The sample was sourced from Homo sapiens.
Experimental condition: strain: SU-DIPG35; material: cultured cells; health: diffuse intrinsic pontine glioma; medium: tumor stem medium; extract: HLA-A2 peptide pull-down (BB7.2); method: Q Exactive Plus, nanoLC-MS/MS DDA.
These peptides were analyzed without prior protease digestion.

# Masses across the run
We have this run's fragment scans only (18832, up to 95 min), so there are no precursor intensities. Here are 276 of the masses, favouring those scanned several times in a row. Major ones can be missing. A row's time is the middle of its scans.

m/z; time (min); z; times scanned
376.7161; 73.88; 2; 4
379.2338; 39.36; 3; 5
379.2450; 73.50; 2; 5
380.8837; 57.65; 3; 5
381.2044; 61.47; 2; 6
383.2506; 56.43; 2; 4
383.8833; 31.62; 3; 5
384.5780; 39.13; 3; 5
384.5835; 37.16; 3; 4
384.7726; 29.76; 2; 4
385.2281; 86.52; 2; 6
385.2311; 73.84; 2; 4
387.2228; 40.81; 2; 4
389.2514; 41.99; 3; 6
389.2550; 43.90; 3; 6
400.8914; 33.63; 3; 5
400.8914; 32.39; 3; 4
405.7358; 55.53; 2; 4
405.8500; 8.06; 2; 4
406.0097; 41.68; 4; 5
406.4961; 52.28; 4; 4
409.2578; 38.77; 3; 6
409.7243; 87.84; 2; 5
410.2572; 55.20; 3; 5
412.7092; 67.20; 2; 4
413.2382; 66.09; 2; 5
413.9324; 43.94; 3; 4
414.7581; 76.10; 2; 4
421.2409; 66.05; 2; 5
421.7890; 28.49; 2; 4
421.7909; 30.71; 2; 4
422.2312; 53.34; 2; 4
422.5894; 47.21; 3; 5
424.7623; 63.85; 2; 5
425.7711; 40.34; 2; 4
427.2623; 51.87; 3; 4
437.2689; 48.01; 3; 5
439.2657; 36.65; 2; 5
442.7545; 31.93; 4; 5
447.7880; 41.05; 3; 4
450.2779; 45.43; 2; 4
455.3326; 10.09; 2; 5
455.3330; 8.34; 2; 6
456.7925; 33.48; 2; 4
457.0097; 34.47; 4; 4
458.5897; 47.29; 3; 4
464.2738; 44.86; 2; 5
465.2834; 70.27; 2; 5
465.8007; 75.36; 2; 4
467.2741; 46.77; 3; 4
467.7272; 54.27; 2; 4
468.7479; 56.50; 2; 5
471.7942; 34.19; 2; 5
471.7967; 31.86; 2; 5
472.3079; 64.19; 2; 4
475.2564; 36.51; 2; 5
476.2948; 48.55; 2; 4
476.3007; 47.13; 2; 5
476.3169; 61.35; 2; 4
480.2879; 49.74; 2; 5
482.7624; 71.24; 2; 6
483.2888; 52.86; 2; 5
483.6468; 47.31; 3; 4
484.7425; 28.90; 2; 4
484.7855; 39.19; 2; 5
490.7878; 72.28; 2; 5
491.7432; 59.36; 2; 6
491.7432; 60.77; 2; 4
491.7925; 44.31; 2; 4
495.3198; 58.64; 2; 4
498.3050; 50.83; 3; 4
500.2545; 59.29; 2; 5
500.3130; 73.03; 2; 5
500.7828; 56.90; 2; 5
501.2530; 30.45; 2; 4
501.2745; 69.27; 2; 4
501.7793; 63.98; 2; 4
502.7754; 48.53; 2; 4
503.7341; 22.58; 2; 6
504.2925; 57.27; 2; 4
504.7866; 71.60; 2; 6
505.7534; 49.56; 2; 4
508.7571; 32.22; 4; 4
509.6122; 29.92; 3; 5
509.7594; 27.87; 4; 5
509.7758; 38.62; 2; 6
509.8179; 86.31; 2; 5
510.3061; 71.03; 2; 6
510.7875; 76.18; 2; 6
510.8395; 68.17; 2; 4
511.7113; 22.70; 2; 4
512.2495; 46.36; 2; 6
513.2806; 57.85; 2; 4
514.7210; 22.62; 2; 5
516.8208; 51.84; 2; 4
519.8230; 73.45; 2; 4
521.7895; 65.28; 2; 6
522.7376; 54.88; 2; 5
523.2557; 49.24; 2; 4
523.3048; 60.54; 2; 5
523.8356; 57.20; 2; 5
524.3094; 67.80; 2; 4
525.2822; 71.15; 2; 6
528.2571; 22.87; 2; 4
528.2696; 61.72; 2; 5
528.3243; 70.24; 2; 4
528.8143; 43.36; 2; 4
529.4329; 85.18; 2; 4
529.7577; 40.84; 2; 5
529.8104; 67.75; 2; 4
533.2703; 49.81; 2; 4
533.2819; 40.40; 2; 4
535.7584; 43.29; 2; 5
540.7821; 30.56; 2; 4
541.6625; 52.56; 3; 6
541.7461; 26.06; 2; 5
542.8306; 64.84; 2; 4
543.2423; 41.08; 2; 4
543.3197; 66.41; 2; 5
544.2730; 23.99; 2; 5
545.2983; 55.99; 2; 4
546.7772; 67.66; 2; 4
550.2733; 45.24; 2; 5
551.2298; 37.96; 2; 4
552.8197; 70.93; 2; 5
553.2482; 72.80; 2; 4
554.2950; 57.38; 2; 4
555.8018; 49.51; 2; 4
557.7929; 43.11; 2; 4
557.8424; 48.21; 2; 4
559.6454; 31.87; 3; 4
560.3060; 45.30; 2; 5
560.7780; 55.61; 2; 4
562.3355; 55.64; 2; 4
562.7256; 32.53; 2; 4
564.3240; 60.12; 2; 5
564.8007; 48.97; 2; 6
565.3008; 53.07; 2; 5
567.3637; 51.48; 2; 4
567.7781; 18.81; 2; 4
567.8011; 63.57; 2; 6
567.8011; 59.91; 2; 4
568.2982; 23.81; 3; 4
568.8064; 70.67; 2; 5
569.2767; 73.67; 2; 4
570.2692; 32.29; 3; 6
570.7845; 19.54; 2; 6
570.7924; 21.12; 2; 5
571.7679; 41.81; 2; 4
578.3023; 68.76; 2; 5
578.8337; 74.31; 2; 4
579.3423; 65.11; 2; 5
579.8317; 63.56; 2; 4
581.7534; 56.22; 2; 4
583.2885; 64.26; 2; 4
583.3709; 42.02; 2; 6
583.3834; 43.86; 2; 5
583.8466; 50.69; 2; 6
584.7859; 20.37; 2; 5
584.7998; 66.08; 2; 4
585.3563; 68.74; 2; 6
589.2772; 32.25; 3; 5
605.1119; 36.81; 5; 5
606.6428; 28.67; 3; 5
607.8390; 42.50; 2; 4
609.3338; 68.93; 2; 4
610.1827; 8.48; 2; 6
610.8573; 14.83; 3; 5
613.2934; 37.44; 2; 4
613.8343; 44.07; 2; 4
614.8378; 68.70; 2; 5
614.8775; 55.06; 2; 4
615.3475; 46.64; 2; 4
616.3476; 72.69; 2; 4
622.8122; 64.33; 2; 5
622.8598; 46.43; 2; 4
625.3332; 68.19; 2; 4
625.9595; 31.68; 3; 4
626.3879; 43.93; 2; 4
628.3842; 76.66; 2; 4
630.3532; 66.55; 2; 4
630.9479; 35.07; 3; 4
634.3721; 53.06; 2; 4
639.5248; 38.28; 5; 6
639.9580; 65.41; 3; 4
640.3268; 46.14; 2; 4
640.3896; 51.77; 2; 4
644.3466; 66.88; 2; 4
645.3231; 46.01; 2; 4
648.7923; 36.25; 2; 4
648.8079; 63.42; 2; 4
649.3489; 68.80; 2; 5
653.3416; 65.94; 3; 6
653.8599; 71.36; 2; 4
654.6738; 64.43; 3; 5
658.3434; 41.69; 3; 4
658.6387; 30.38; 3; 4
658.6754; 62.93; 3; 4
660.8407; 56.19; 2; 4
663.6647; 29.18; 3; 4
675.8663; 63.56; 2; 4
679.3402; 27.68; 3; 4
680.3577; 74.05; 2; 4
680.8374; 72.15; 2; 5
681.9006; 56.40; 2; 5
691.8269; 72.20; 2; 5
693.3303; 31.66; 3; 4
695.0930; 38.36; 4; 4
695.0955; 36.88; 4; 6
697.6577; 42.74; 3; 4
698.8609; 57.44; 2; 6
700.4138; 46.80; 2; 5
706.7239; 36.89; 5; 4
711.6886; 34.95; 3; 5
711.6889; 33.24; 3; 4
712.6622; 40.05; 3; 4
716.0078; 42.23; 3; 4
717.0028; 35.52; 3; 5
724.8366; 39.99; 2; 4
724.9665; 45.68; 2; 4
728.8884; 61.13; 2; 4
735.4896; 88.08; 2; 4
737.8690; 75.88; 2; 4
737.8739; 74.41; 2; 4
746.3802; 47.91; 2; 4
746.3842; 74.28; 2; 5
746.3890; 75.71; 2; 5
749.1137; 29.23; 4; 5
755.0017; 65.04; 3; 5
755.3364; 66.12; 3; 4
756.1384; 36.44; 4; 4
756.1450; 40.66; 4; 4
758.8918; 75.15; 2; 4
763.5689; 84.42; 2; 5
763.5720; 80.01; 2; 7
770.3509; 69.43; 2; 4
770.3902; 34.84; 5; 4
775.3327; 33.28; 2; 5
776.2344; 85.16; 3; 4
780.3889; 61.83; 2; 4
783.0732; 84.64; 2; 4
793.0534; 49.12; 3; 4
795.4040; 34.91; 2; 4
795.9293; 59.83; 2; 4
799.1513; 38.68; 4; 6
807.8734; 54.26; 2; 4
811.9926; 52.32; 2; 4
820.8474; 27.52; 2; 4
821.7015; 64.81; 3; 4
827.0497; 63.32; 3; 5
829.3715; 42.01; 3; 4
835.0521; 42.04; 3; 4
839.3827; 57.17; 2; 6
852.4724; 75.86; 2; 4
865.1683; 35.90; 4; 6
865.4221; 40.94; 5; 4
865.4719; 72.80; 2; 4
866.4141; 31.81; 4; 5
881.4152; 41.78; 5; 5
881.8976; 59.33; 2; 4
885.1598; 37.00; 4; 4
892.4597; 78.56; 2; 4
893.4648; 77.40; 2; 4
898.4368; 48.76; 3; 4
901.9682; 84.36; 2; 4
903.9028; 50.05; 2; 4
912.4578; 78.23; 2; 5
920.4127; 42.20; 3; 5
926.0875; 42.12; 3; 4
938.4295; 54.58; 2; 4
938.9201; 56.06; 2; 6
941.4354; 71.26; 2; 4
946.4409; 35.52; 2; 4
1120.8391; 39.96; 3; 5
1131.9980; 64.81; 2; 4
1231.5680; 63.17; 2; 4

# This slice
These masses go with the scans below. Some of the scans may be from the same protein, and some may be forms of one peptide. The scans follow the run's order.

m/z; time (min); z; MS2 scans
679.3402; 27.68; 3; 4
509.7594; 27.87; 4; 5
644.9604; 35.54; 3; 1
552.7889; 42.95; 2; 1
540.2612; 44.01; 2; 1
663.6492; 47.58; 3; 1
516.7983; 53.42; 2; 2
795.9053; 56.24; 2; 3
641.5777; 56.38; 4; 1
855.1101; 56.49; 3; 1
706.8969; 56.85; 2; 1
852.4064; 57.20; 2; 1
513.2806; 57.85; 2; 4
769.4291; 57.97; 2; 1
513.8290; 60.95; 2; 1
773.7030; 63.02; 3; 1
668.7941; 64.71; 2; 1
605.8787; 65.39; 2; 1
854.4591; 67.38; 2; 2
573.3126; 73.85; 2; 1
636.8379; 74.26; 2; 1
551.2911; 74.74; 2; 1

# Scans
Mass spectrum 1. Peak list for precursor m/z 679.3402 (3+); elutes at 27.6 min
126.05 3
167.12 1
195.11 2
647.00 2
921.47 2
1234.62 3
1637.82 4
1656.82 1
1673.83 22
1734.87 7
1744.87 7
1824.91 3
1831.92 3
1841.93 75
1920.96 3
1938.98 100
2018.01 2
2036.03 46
Fragment annotation:
1234.62: y11
1673.83: y15
1744.87: y16
1841.93: y17
921.47: y17^2+
1938.98: y18
647.00: y18^3+
195.11: b2
1831.92: b17
1656.82: y15-NH3
1824.91: y17-NH3
1920.96: y18-H2O
167.12: a2
2036.03: precursor
Possible identities:
1) PPPAPVQDRSPSPRHPDVS, 65%
2) PPPAPHDGDRKELPREQP, 25%
The evidence is split between these peptides.

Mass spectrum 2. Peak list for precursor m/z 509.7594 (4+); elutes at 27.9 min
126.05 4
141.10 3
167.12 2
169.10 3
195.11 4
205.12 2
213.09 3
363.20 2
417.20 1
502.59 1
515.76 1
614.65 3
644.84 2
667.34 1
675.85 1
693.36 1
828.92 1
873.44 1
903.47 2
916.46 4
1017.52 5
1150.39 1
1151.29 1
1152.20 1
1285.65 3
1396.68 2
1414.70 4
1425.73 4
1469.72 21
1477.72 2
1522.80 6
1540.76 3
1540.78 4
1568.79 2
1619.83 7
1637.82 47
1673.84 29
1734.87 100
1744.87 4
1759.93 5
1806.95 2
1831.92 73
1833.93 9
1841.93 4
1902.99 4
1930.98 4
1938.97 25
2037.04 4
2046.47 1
Fragment annotation:
205.12: y2
417.20: y4
1477.72: y13
1673.84: y15
1744.87: y16
1841.93: y17
614.65: y17^3+
1938.97: y18
195.11: b2
363.20: b4
1619.83: b15
1831.92: b17
916.46: b17^2+
1930.98: b18
167.12: a2
1902.99: a18
Possible identities:
1) PPPAPVQDRSPSPRHPDVS, 90%

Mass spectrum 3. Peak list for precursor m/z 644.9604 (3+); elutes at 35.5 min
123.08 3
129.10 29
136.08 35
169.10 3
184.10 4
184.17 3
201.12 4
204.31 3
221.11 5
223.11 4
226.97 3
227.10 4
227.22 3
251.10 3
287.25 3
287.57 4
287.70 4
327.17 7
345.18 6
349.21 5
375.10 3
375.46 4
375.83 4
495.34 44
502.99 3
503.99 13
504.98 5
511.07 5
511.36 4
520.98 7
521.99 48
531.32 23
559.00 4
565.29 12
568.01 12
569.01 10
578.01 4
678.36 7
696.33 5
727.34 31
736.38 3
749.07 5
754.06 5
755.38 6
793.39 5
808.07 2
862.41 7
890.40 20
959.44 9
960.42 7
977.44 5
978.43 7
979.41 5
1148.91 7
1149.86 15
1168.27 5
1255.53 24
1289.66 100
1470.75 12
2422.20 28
Fragment annotation:
221.11: y2
349.21: y3
565.29: y5
678.36: y6
793.39: y7
727.34: b7
890.40: b8
977.44: b9
1255.53: b11
169.10: b3-H2O^2+
959.44: b9-H2O
960.42: b9-NH3
862.41: a8
327.17: internal-SEK-H2O
345.18: internal-SEK
136.08: imm. Y
Possible identities:
1) RTPEEGGYSYDISEKTT, 99%

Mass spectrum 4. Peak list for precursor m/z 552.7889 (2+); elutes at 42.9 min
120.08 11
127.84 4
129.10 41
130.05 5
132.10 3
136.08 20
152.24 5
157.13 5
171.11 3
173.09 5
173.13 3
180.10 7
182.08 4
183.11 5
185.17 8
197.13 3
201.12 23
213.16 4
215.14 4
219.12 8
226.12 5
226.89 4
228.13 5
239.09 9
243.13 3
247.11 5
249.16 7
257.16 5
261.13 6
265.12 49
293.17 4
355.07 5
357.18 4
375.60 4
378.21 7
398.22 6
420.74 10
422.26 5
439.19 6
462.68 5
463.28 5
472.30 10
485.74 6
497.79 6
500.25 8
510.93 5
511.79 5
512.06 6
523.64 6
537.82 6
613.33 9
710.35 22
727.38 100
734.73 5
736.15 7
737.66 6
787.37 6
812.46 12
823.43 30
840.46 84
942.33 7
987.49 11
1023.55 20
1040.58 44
Fragment annotation:
265.12: y2
378.21: y3
257.16: b2
500.25: b4
613.33: b5
727.38: b6
840.46: b7
420.74: b7^2+
987.49: b8
201.12: y2-CH4SO
247.11: y2-H2O
710.35: b6-NH3
823.43: b7-NH3
485.74: b8-NH3^2+
228.13: internal-LN
261.13: internal-IM(ox)
357.18: internal-QDL
Possible identities:
1) KQQDLNIM(ox)V, 99%

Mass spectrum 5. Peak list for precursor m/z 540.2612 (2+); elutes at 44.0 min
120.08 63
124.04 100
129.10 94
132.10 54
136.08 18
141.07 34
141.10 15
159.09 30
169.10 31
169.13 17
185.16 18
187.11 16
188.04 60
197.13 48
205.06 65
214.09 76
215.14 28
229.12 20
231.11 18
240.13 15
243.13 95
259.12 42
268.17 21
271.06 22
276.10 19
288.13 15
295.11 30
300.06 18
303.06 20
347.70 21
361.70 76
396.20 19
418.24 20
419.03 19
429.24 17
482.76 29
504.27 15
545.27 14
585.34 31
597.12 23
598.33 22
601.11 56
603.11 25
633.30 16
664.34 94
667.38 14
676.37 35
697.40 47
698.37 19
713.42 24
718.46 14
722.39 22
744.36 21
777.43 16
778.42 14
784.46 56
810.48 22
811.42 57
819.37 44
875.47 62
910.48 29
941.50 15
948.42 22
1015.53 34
Fragment annotation:
132.10: y1
676.37: y5
875.47: y7
205.06: b2
276.10: b3
633.30: b6
819.37: b7
948.42: b8
243.13: y2-H2O
141.07: b2-CH4SO
429.24: internal-AQKT
545.27: internal-KTWE
159.09: imm. W
Possible identities:
1) GM(ox)AQKTWEL, 99%

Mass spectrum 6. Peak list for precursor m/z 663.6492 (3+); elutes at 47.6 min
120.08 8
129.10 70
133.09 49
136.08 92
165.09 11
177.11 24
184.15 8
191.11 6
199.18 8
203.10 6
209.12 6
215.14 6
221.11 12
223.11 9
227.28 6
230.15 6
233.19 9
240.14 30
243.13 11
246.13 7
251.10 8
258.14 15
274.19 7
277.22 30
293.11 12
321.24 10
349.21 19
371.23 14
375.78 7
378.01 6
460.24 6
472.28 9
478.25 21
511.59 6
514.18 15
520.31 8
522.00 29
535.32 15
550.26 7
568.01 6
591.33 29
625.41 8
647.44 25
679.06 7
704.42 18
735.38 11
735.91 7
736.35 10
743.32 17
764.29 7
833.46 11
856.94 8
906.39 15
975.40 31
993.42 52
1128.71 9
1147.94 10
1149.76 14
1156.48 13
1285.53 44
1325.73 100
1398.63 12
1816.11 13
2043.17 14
Fragment annotation:
221.11: y2
349.21: y3
478.25: y4
591.33: y5
704.42: y6
833.46: y7
230.15: b2
743.32: b7
906.39: b8
993.42: b9
1156.48: b10
1285.53: b11
203.10: y2-H2O
460.24: y4-H2O
975.40: b9-H2O
371.23: internal-IEK
472.28: internal-IEKT
514.18: internal-PEDGD
136.08: imm. Y
Possible identities:
1) KTPEDGDYSYEIIEKTT, 99%

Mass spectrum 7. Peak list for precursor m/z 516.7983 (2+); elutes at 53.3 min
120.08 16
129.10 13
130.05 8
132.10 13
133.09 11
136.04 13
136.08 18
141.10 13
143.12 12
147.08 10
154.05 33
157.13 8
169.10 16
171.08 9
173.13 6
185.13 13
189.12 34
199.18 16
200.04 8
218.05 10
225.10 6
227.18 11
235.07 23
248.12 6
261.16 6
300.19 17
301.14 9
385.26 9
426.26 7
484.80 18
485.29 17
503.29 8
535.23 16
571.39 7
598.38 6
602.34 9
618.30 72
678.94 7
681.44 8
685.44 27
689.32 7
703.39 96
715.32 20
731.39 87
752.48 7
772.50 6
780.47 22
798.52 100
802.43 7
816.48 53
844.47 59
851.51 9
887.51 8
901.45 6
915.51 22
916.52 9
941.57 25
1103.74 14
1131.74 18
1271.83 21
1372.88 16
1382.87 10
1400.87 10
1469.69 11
Fragment annotation:
189.12: y2
571.39: y5
685.44: y6
798.52: y7
235.07: b2
618.30: b5
731.39: b6
844.47: b7
915.51: b8
171.08: b2-CH4SO
301.14: b5-NH3^2+
780.47: b7-CH4SO
851.51: b8-CH4SO
703.39: a6
816.48: a7
887.51: a8
484.80: precursor-CH4SO^2+
Possible identities:
1) SM(ox)LNRILAV, 99%

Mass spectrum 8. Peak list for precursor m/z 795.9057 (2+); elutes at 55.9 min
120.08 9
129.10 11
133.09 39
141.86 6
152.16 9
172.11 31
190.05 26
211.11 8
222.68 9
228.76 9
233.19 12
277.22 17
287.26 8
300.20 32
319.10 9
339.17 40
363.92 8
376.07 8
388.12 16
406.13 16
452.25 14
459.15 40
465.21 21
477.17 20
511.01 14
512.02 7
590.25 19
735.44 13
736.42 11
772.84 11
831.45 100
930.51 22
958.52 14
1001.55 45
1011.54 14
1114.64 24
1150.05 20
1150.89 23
Fragment annotation:
465.21: y4
831.45: y7
930.51: y8
1001.55: y9
1114.64: y10
190.05: b1
319.10: b2
406.13: b3
477.17: b4
590.25: b5
388.12: b3-H2O
459.15: b4-H2O
Possible identities:
1) (ac)-M(ox)ESALAVPRLPPHD, 99%

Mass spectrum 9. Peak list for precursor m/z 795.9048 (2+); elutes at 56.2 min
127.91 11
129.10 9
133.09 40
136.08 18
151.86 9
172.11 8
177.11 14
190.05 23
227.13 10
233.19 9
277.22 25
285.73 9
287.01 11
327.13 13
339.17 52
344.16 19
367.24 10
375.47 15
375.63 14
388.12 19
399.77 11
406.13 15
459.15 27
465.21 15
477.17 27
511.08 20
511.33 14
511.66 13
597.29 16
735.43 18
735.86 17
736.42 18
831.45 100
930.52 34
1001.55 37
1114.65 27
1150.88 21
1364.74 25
Same precursor as scan 8 and at about the same time. Shared peaks include scan 8's b1, b3, b4, y4, y7, y8 and y9.
Fragment annotation:
465.21: y4
831.45: y7
930.52: y8
1001.55: y9
190.05: b1
406.13: b3
477.17: b4
388.12: b3-H2O
459.15: b4-H2O
367.24: internal-PRL
Possible identities:
1) (ac)-M(ox)ESALAVPRLPPHD, 99%

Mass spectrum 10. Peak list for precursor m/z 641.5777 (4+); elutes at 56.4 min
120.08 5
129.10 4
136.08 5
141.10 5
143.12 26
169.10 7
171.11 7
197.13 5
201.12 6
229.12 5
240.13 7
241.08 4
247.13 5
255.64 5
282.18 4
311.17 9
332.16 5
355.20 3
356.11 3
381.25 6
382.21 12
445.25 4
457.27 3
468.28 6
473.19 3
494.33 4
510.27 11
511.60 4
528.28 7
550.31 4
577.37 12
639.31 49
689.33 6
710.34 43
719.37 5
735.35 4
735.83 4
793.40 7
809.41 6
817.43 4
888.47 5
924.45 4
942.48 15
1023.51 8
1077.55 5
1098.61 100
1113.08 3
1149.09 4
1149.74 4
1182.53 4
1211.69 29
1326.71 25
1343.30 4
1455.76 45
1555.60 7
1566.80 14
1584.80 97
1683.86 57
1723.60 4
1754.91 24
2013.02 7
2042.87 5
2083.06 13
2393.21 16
Fragment annotation:
689.33: y5
817.43: y6
888.47: y7
1098.61: y9
1211.69: y10
1326.71: y11
1455.76: y12
1584.80: y13
1683.86: y14
1754.91: y15
942.48: y16^2+
2083.06: y18
1077.55: y19^2+
1113.08: y20^2+
2393.21: y22
171.11: b2
809.41: b9
719.37: y12-H2O^2+
1566.80: y13-H2O
143.12: a2
141.10: internal-PA-CO
169.10: internal-PA
197.13: internal-VP
201.12: internal-VE-CO
229.12: internal-VE
240.13: internal-PAA
282.18: internal-PIA
311.17: internal-PAAA
382.21: internal-PAAAA
473.19: internal-VEED
510.27: internal-PAAAAQ
120.08: imm. F
Possible identities:
1) AVPAAAAQEAVEEDIPIAKERTHF, 99%

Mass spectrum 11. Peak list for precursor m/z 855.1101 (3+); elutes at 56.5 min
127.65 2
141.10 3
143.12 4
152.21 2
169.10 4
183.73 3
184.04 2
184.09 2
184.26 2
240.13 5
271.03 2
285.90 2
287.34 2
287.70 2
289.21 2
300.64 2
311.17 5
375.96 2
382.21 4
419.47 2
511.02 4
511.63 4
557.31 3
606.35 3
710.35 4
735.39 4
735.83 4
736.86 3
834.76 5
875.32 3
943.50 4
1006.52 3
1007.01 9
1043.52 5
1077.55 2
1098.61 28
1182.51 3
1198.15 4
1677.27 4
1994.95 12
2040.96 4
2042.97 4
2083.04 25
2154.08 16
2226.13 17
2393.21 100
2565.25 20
The same neutral mass as scan 10, at another charge and at about the same time. Recurring here: that scan's y9, y18, y19^2+ and y22.
Fragment annotation:
1098.61: y9
606.35: y10^2+
1006.52: y17^2+
2083.04: y18
2154.08: y19
1077.55: y19^2+
2393.21: y22
143.12: a2
141.10: internal-PA-CO
169.10: internal-PA
240.13: internal-PAA
311.17: internal-PAAA
382.21: internal-PAAAA
Possible identities:
1) AVPAAAAQEAVEEDIPIAKERTHF, 90%

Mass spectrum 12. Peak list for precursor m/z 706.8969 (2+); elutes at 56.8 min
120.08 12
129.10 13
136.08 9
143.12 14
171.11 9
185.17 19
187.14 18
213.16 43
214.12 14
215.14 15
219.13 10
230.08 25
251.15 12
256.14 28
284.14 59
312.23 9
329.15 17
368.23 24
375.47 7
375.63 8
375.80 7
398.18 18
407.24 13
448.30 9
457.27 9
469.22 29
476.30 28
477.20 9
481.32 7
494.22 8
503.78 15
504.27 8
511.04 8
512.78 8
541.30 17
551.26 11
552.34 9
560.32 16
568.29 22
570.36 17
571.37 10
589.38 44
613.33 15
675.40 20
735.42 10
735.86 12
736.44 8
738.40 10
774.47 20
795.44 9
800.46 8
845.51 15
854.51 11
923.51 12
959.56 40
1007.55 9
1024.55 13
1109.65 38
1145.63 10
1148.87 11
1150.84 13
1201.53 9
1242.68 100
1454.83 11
Fragment annotation:
219.13: y2
675.40: y6
774.47: y7
845.51: y8
959.56: y9
1145.63: y10
1242.68: y11
171.11: b2
568.29: b5
738.40: b7
613.33: y11-NH3^2+
551.26: b5-NH3
143.12: a2
398.18: internal-PWN
457.27: internal-KVQT
469.22: internal-PWNA
Possible identities:
1) AVPWNAVKVQTLS, 99%

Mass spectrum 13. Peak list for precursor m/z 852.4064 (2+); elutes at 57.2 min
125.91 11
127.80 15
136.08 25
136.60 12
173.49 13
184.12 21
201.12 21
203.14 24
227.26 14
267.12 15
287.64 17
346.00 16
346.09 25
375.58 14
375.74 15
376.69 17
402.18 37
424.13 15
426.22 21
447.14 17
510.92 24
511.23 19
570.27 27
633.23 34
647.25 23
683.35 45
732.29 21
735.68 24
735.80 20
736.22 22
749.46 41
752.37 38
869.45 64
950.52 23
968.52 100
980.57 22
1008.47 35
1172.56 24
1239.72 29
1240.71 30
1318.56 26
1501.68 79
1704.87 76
Fragment annotation:
203.14: y2
402.18: b3
570.27: b5
683.35: b6
869.45: b8
968.52: b9
1501.68: b14
752.37: b7-H2O
426.22: b8-H2O^2+
346.09: internal-DDD
447.14: internal-TDDD
136.08: imm. Y
Possible identities:
1) HTYPAISVVSTDDDLA, 90%

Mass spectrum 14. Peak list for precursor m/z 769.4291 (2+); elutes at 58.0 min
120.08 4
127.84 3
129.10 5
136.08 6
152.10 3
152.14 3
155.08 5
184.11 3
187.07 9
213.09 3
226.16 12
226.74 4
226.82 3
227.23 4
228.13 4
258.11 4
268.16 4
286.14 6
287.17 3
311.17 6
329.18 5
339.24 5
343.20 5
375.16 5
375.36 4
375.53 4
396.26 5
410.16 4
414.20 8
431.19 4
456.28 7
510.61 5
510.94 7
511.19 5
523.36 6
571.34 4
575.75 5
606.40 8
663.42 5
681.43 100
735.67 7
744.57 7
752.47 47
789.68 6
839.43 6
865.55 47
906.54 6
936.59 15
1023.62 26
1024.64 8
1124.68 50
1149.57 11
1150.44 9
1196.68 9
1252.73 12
Fragment annotation:
343.20: y4
456.28: y5
681.43: y7
752.47: y8
865.55: y9
936.59: y10
1023.62: y11
1124.68: y12
1252.73: y14
187.07: b2
286.14: b3
414.20: b5
839.43: b10-H2O
155.08: internal-GP
226.16: internal-PK
228.13: internal-VGA
329.18: internal-VGAT
339.24: internal-PKI
396.26: internal-PKIG
606.40: internal-PKIGPL
Possible identities:
1) GEVGATSALAPKIGPLG, 99%

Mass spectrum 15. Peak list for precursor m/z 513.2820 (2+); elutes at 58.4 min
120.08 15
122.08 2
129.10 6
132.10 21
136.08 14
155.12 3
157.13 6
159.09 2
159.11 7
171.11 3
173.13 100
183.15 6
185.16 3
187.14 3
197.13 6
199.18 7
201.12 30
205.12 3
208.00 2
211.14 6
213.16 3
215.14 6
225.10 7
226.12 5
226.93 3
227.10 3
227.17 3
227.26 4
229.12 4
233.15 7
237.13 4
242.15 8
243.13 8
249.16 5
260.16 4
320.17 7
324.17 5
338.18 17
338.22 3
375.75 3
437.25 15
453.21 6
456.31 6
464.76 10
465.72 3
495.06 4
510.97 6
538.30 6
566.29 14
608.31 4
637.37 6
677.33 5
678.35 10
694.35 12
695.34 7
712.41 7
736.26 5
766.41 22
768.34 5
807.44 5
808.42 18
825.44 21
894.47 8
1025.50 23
Fragment annotation:
132.10: y1
825.44: y7
201.12: b2
338.18: b3
453.21: b4
566.29: b5
694.35: b6
807.44: b7
894.47: b8
808.42: y7-NH3
320.17: b3-H2O
677.33: b6-NH3
173.13: a2
538.30: a5
229.12: internal-DI
242.15: internal-IQ
Possible identities:
1) SLHDIQLSL, 98%

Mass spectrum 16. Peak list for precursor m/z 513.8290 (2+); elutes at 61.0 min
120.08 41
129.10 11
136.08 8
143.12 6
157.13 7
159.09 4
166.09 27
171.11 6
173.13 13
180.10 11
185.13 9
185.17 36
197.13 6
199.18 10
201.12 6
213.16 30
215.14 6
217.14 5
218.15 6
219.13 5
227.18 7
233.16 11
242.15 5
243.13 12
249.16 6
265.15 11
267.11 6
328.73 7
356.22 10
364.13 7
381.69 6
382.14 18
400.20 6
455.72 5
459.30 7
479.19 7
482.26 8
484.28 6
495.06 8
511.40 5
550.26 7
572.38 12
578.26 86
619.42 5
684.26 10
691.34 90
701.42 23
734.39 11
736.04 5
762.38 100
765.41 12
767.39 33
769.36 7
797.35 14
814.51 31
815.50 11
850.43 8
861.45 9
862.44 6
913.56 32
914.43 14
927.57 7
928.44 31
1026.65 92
Fragment annotation:
218.15: y2
459.30: y4
572.38: y5
701.42: y6
814.51: y7
213.16: b2
201.12: y2-NH3
185.17: a2
Possible identities:
1) VLIEILQKA, 90%
Probable co-eluting peptide: HEDPVIAVF (2+, m/z 513.76): y1 166.09, y2 265.15, b2 267.11, b3 382.14, b4 479.19, b5 578.26, b6 691.34, b7 762.38, b8 861.45

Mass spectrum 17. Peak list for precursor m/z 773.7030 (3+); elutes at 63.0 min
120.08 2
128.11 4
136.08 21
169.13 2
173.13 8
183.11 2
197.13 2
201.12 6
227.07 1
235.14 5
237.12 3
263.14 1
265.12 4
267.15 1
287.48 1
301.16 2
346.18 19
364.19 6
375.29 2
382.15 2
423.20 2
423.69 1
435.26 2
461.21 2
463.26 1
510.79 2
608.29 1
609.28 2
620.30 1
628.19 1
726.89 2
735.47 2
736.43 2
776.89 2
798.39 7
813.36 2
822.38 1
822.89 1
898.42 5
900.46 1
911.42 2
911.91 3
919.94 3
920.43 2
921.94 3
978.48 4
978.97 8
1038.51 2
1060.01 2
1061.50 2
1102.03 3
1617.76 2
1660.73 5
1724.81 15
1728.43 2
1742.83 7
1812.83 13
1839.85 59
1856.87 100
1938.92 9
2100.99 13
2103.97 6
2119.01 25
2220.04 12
Fragment annotation:
237.12: y2
1856.87: y15
978.48: y16^2+
2119.01: y17
1060.01: y17^2+
201.12: b2
364.19: b3
463.26: b4
1839.85: b15
920.43: b15^2+
919.94: y15-H2O^2+
1938.92: y16-NH3
2100.99: y17-H2O
183.11: b2-H2O
346.18: b3-H2O
911.42: b15-H2O^2+
911.91: b15-NH3^2+
173.13: a2
435.26: a4
235.14: internal-YV-CO
263.14: internal-YV
120.08: imm. F
136.08: imm. Y
Possible identities:
1) SLYVMM(ox)TVTNWFNHVRSAF, 55%
2) SLYVM(ox)MTVTNWFNHVRSAF, 35%
The site of the modification is ambiguous.

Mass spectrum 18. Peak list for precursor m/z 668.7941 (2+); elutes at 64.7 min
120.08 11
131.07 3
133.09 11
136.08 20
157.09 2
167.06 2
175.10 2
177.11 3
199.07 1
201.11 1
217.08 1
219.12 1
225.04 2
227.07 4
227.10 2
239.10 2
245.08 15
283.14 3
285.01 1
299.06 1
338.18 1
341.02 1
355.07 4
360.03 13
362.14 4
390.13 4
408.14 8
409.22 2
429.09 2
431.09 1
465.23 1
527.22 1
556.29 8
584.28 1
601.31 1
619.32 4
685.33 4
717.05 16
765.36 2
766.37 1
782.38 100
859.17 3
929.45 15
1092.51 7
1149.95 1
Fragment annotation:
338.18: y2
409.22: y3
556.29: y4
685.33: y5
782.38: y6
929.45: y7
465.23: y7^2+
1092.51: y8
245.08: b2
408.14: b3
765.36: y6-NH3
227.07: b2-H2O
390.13: b3-H2O
217.08: a2
227.10: internal-PE
601.31: internal-PEFAR
136.08: imm. Y
Possible identities:
1) EDYFPEFARY, 99%

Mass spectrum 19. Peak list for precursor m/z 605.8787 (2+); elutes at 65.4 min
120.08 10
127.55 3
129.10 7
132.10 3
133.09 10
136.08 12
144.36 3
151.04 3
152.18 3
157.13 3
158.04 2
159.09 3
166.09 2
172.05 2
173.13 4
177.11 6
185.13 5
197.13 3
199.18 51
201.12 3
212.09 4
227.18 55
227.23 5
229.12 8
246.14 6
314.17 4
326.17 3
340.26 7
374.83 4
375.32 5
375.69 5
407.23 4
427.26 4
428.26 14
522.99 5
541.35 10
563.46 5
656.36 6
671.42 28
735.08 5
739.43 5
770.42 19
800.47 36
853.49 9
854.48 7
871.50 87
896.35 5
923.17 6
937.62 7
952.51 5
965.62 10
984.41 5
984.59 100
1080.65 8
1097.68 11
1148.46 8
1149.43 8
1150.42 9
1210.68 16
Fragment annotation:
132.10: y1
246.14: y2
671.42: y6
800.47: y7
871.50: y8
984.59: y9
1097.68: y10
227.18: b2
340.26: b3
965.62: b9
229.12: y2-NH3
853.49: y8-H2O
854.48: y8-NH3
1080.65: y10-NH3
199.18: a2
937.62: a9
157.13: internal-LA-CO
185.13: internal-LA
314.17: internal-LAE
427.26: internal-LLAE
Possible identities:
1) ILLAEGRLVNL, 99%

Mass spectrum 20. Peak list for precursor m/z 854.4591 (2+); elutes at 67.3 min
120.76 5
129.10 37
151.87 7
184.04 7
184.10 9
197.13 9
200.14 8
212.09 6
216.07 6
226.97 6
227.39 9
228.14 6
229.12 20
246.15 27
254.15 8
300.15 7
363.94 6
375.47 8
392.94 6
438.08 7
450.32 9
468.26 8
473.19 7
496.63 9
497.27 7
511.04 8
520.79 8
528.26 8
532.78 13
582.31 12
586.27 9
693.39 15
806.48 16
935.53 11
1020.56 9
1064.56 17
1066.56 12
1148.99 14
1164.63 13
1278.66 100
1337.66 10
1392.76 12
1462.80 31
Fragment annotation:
246.15: y2
497.27: b5
693.39: b7
806.48: b8
468.26: b9^2+
1064.56: b10
532.78: b10^2+
1278.66: b12
228.14: y2-H2O
229.12: y2-NH3
300.15: y3-NH3
254.15: b3-NH3
197.13: internal-PV
200.14: internal-AK
473.19: internal-EEVD
Possible identities:
1) AAKPEPVIEEVDLANL, 99%

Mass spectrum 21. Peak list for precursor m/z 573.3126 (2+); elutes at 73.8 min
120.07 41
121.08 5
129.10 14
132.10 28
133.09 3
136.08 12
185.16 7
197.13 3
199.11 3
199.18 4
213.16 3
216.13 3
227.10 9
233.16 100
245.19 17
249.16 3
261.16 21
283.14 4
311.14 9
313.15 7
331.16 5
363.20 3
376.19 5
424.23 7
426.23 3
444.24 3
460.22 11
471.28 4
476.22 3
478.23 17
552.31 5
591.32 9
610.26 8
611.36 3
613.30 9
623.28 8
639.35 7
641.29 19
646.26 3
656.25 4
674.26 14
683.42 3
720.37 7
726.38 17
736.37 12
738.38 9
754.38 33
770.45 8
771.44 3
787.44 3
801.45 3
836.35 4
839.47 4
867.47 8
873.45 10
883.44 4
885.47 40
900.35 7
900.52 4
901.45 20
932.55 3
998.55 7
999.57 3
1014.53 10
Fragment annotation:
132.10: y1
245.19: y2
683.42: y5
770.45: y6
885.47: y7
998.55: y8
261.16: b2
376.19: b3
591.32: b5
738.38: b6
901.45: b7
1014.53: b8
867.47: y7-H2O
720.37: b6-H2O
883.44: b7-H2O
233.16: a2
873.45: a7
216.13: internal-SK
283.14: internal-FY-CO
311.14: internal-FY
313.15: internal-DSK-H2O
331.16: internal-DSK
363.20: internal-SKF
424.23: internal-FYL
444.24: internal-LDSK
478.23: internal-DSKF
136.08: imm. Y
Possible identities:
1) FLDSKFYLL, 99%

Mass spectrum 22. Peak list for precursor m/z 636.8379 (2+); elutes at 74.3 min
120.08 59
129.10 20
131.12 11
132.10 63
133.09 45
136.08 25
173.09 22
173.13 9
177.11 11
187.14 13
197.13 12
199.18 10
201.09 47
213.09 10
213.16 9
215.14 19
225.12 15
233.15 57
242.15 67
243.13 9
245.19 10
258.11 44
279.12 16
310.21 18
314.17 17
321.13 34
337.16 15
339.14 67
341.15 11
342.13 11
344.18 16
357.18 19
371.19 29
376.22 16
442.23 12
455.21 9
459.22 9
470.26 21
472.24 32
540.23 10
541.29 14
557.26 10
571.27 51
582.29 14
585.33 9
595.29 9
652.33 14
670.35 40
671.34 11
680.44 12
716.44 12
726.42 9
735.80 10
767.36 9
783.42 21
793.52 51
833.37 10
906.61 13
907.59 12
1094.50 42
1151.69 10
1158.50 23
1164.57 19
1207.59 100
Fragment annotation:
132.10: y1
233.15: y2
201.09: b2
314.17: b3
442.23: b4
571.27: b5
670.35: b6
783.42: b7
215.14: y2-H2O
344.18: y3-H2O
472.24: y4-H2O
585.33: y5-H2O
652.33: b6-H2O
173.09: a2
357.18: internal-QEV
371.19: internal-EIQ
470.26: internal-IQEV
Possible identities:
1) AEIQEVLQETL, 99%

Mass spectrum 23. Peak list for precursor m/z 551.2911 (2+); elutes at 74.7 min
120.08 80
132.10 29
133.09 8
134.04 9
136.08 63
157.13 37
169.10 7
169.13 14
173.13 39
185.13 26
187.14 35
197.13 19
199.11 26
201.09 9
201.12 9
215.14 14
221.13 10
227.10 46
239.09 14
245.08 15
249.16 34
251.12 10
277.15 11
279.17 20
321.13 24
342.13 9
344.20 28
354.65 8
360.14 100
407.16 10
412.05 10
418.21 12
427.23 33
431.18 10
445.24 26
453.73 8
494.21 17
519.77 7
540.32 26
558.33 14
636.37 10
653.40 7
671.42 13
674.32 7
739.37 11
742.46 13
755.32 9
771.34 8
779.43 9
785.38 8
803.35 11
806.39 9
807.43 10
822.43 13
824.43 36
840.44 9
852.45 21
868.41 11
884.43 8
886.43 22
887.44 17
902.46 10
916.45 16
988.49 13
Fragment annotation:
134.04: y1
360.14: y3
431.18: y4
197.13: b2
344.20: b3
445.24: b4
558.33: b5
671.42: b6
742.46: b7
245.08: y2-H2O
342.13: y3-H2O
887.44: y8-H2O
427.23: b4-H2O
540.32: b5-H2O
653.40: b6-H2O
169.13: a2
120.08: imm. F
Possible identities:
1) PVFTILAPED, 99%

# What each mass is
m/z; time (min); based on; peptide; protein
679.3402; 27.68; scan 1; PPPAPVQDRSPSPRHPDVS (uncertain); MAP1B, if the peptide is right
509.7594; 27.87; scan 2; PPPAPVQDRSPSPRHPDVS; MAP1B
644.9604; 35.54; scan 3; RTPEEGGYSYDISEKTT; MAP1B
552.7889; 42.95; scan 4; KQQDLNIM(ox)V; MAP1B
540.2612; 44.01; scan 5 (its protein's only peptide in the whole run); GM(ox)AQKTWEL; COPS5 (rests on one peptide)
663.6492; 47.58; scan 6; KTPEDGDYSYEIIEKTT; MAP1B
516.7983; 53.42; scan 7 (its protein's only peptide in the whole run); SM(ox)LNRILAV; ZMYM3 (rests on one peptide)
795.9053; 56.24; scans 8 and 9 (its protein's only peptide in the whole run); (ac)-M(ox)ESALAVPRLPPHD; L3HYPDH (rests on one peptide)
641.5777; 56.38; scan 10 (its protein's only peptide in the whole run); AVPAAAAQEAVEEDIPIAKERTHF; MRPL12 (rests on one peptide)
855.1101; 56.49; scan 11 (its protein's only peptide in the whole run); AVPAAAAQEAVEEDIPIAKERTHF; MRPL12 (rests on one peptide)
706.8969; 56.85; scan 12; AVPWNAVKVQTLS; CCAR2
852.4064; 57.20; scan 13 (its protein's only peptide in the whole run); HTYPAISVVSTDDDLA; VLDLR (rests on one peptide)
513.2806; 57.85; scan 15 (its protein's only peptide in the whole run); SLHDIQLSL; CCSER2 (rests on one peptide)
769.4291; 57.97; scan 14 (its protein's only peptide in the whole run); GEVGATSALAPKIGPLG; RPL12 (rests on one peptide)
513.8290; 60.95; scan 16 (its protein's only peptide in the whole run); VLIEILQKA; KPNA5 (or a close relative) (rests on one peptide)
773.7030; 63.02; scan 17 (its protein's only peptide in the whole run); SLYVMM(ox)TVTNWFNHVRSAF (site uncertain); SERINC5 (rests on one peptide)
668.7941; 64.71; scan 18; EDYFPEFARY; GNAS
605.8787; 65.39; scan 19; ILLAEGRLVNL; AHCY
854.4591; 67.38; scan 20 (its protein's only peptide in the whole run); AAKPEPVIEEVDLANL; CCDC12 (rests on one peptide)
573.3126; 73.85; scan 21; FLDSKFYLL; MAP1B
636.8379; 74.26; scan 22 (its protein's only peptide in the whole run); AEIQEVLQETL; PNMA2 (rests on one peptide)
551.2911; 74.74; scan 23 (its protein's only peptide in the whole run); PVFTILAPED; C19orf25 (rests on one peptide)

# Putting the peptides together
- Scans 2, 3, 4, 6 and 21: 5 peptides of Microtubule-associated protein 1B (MAP1B, P46821). These scans cover residues 32-40, 1931-1964, 2200-2218 and 2439-2447 of its 2468 residues. Scan 1 may belong here too.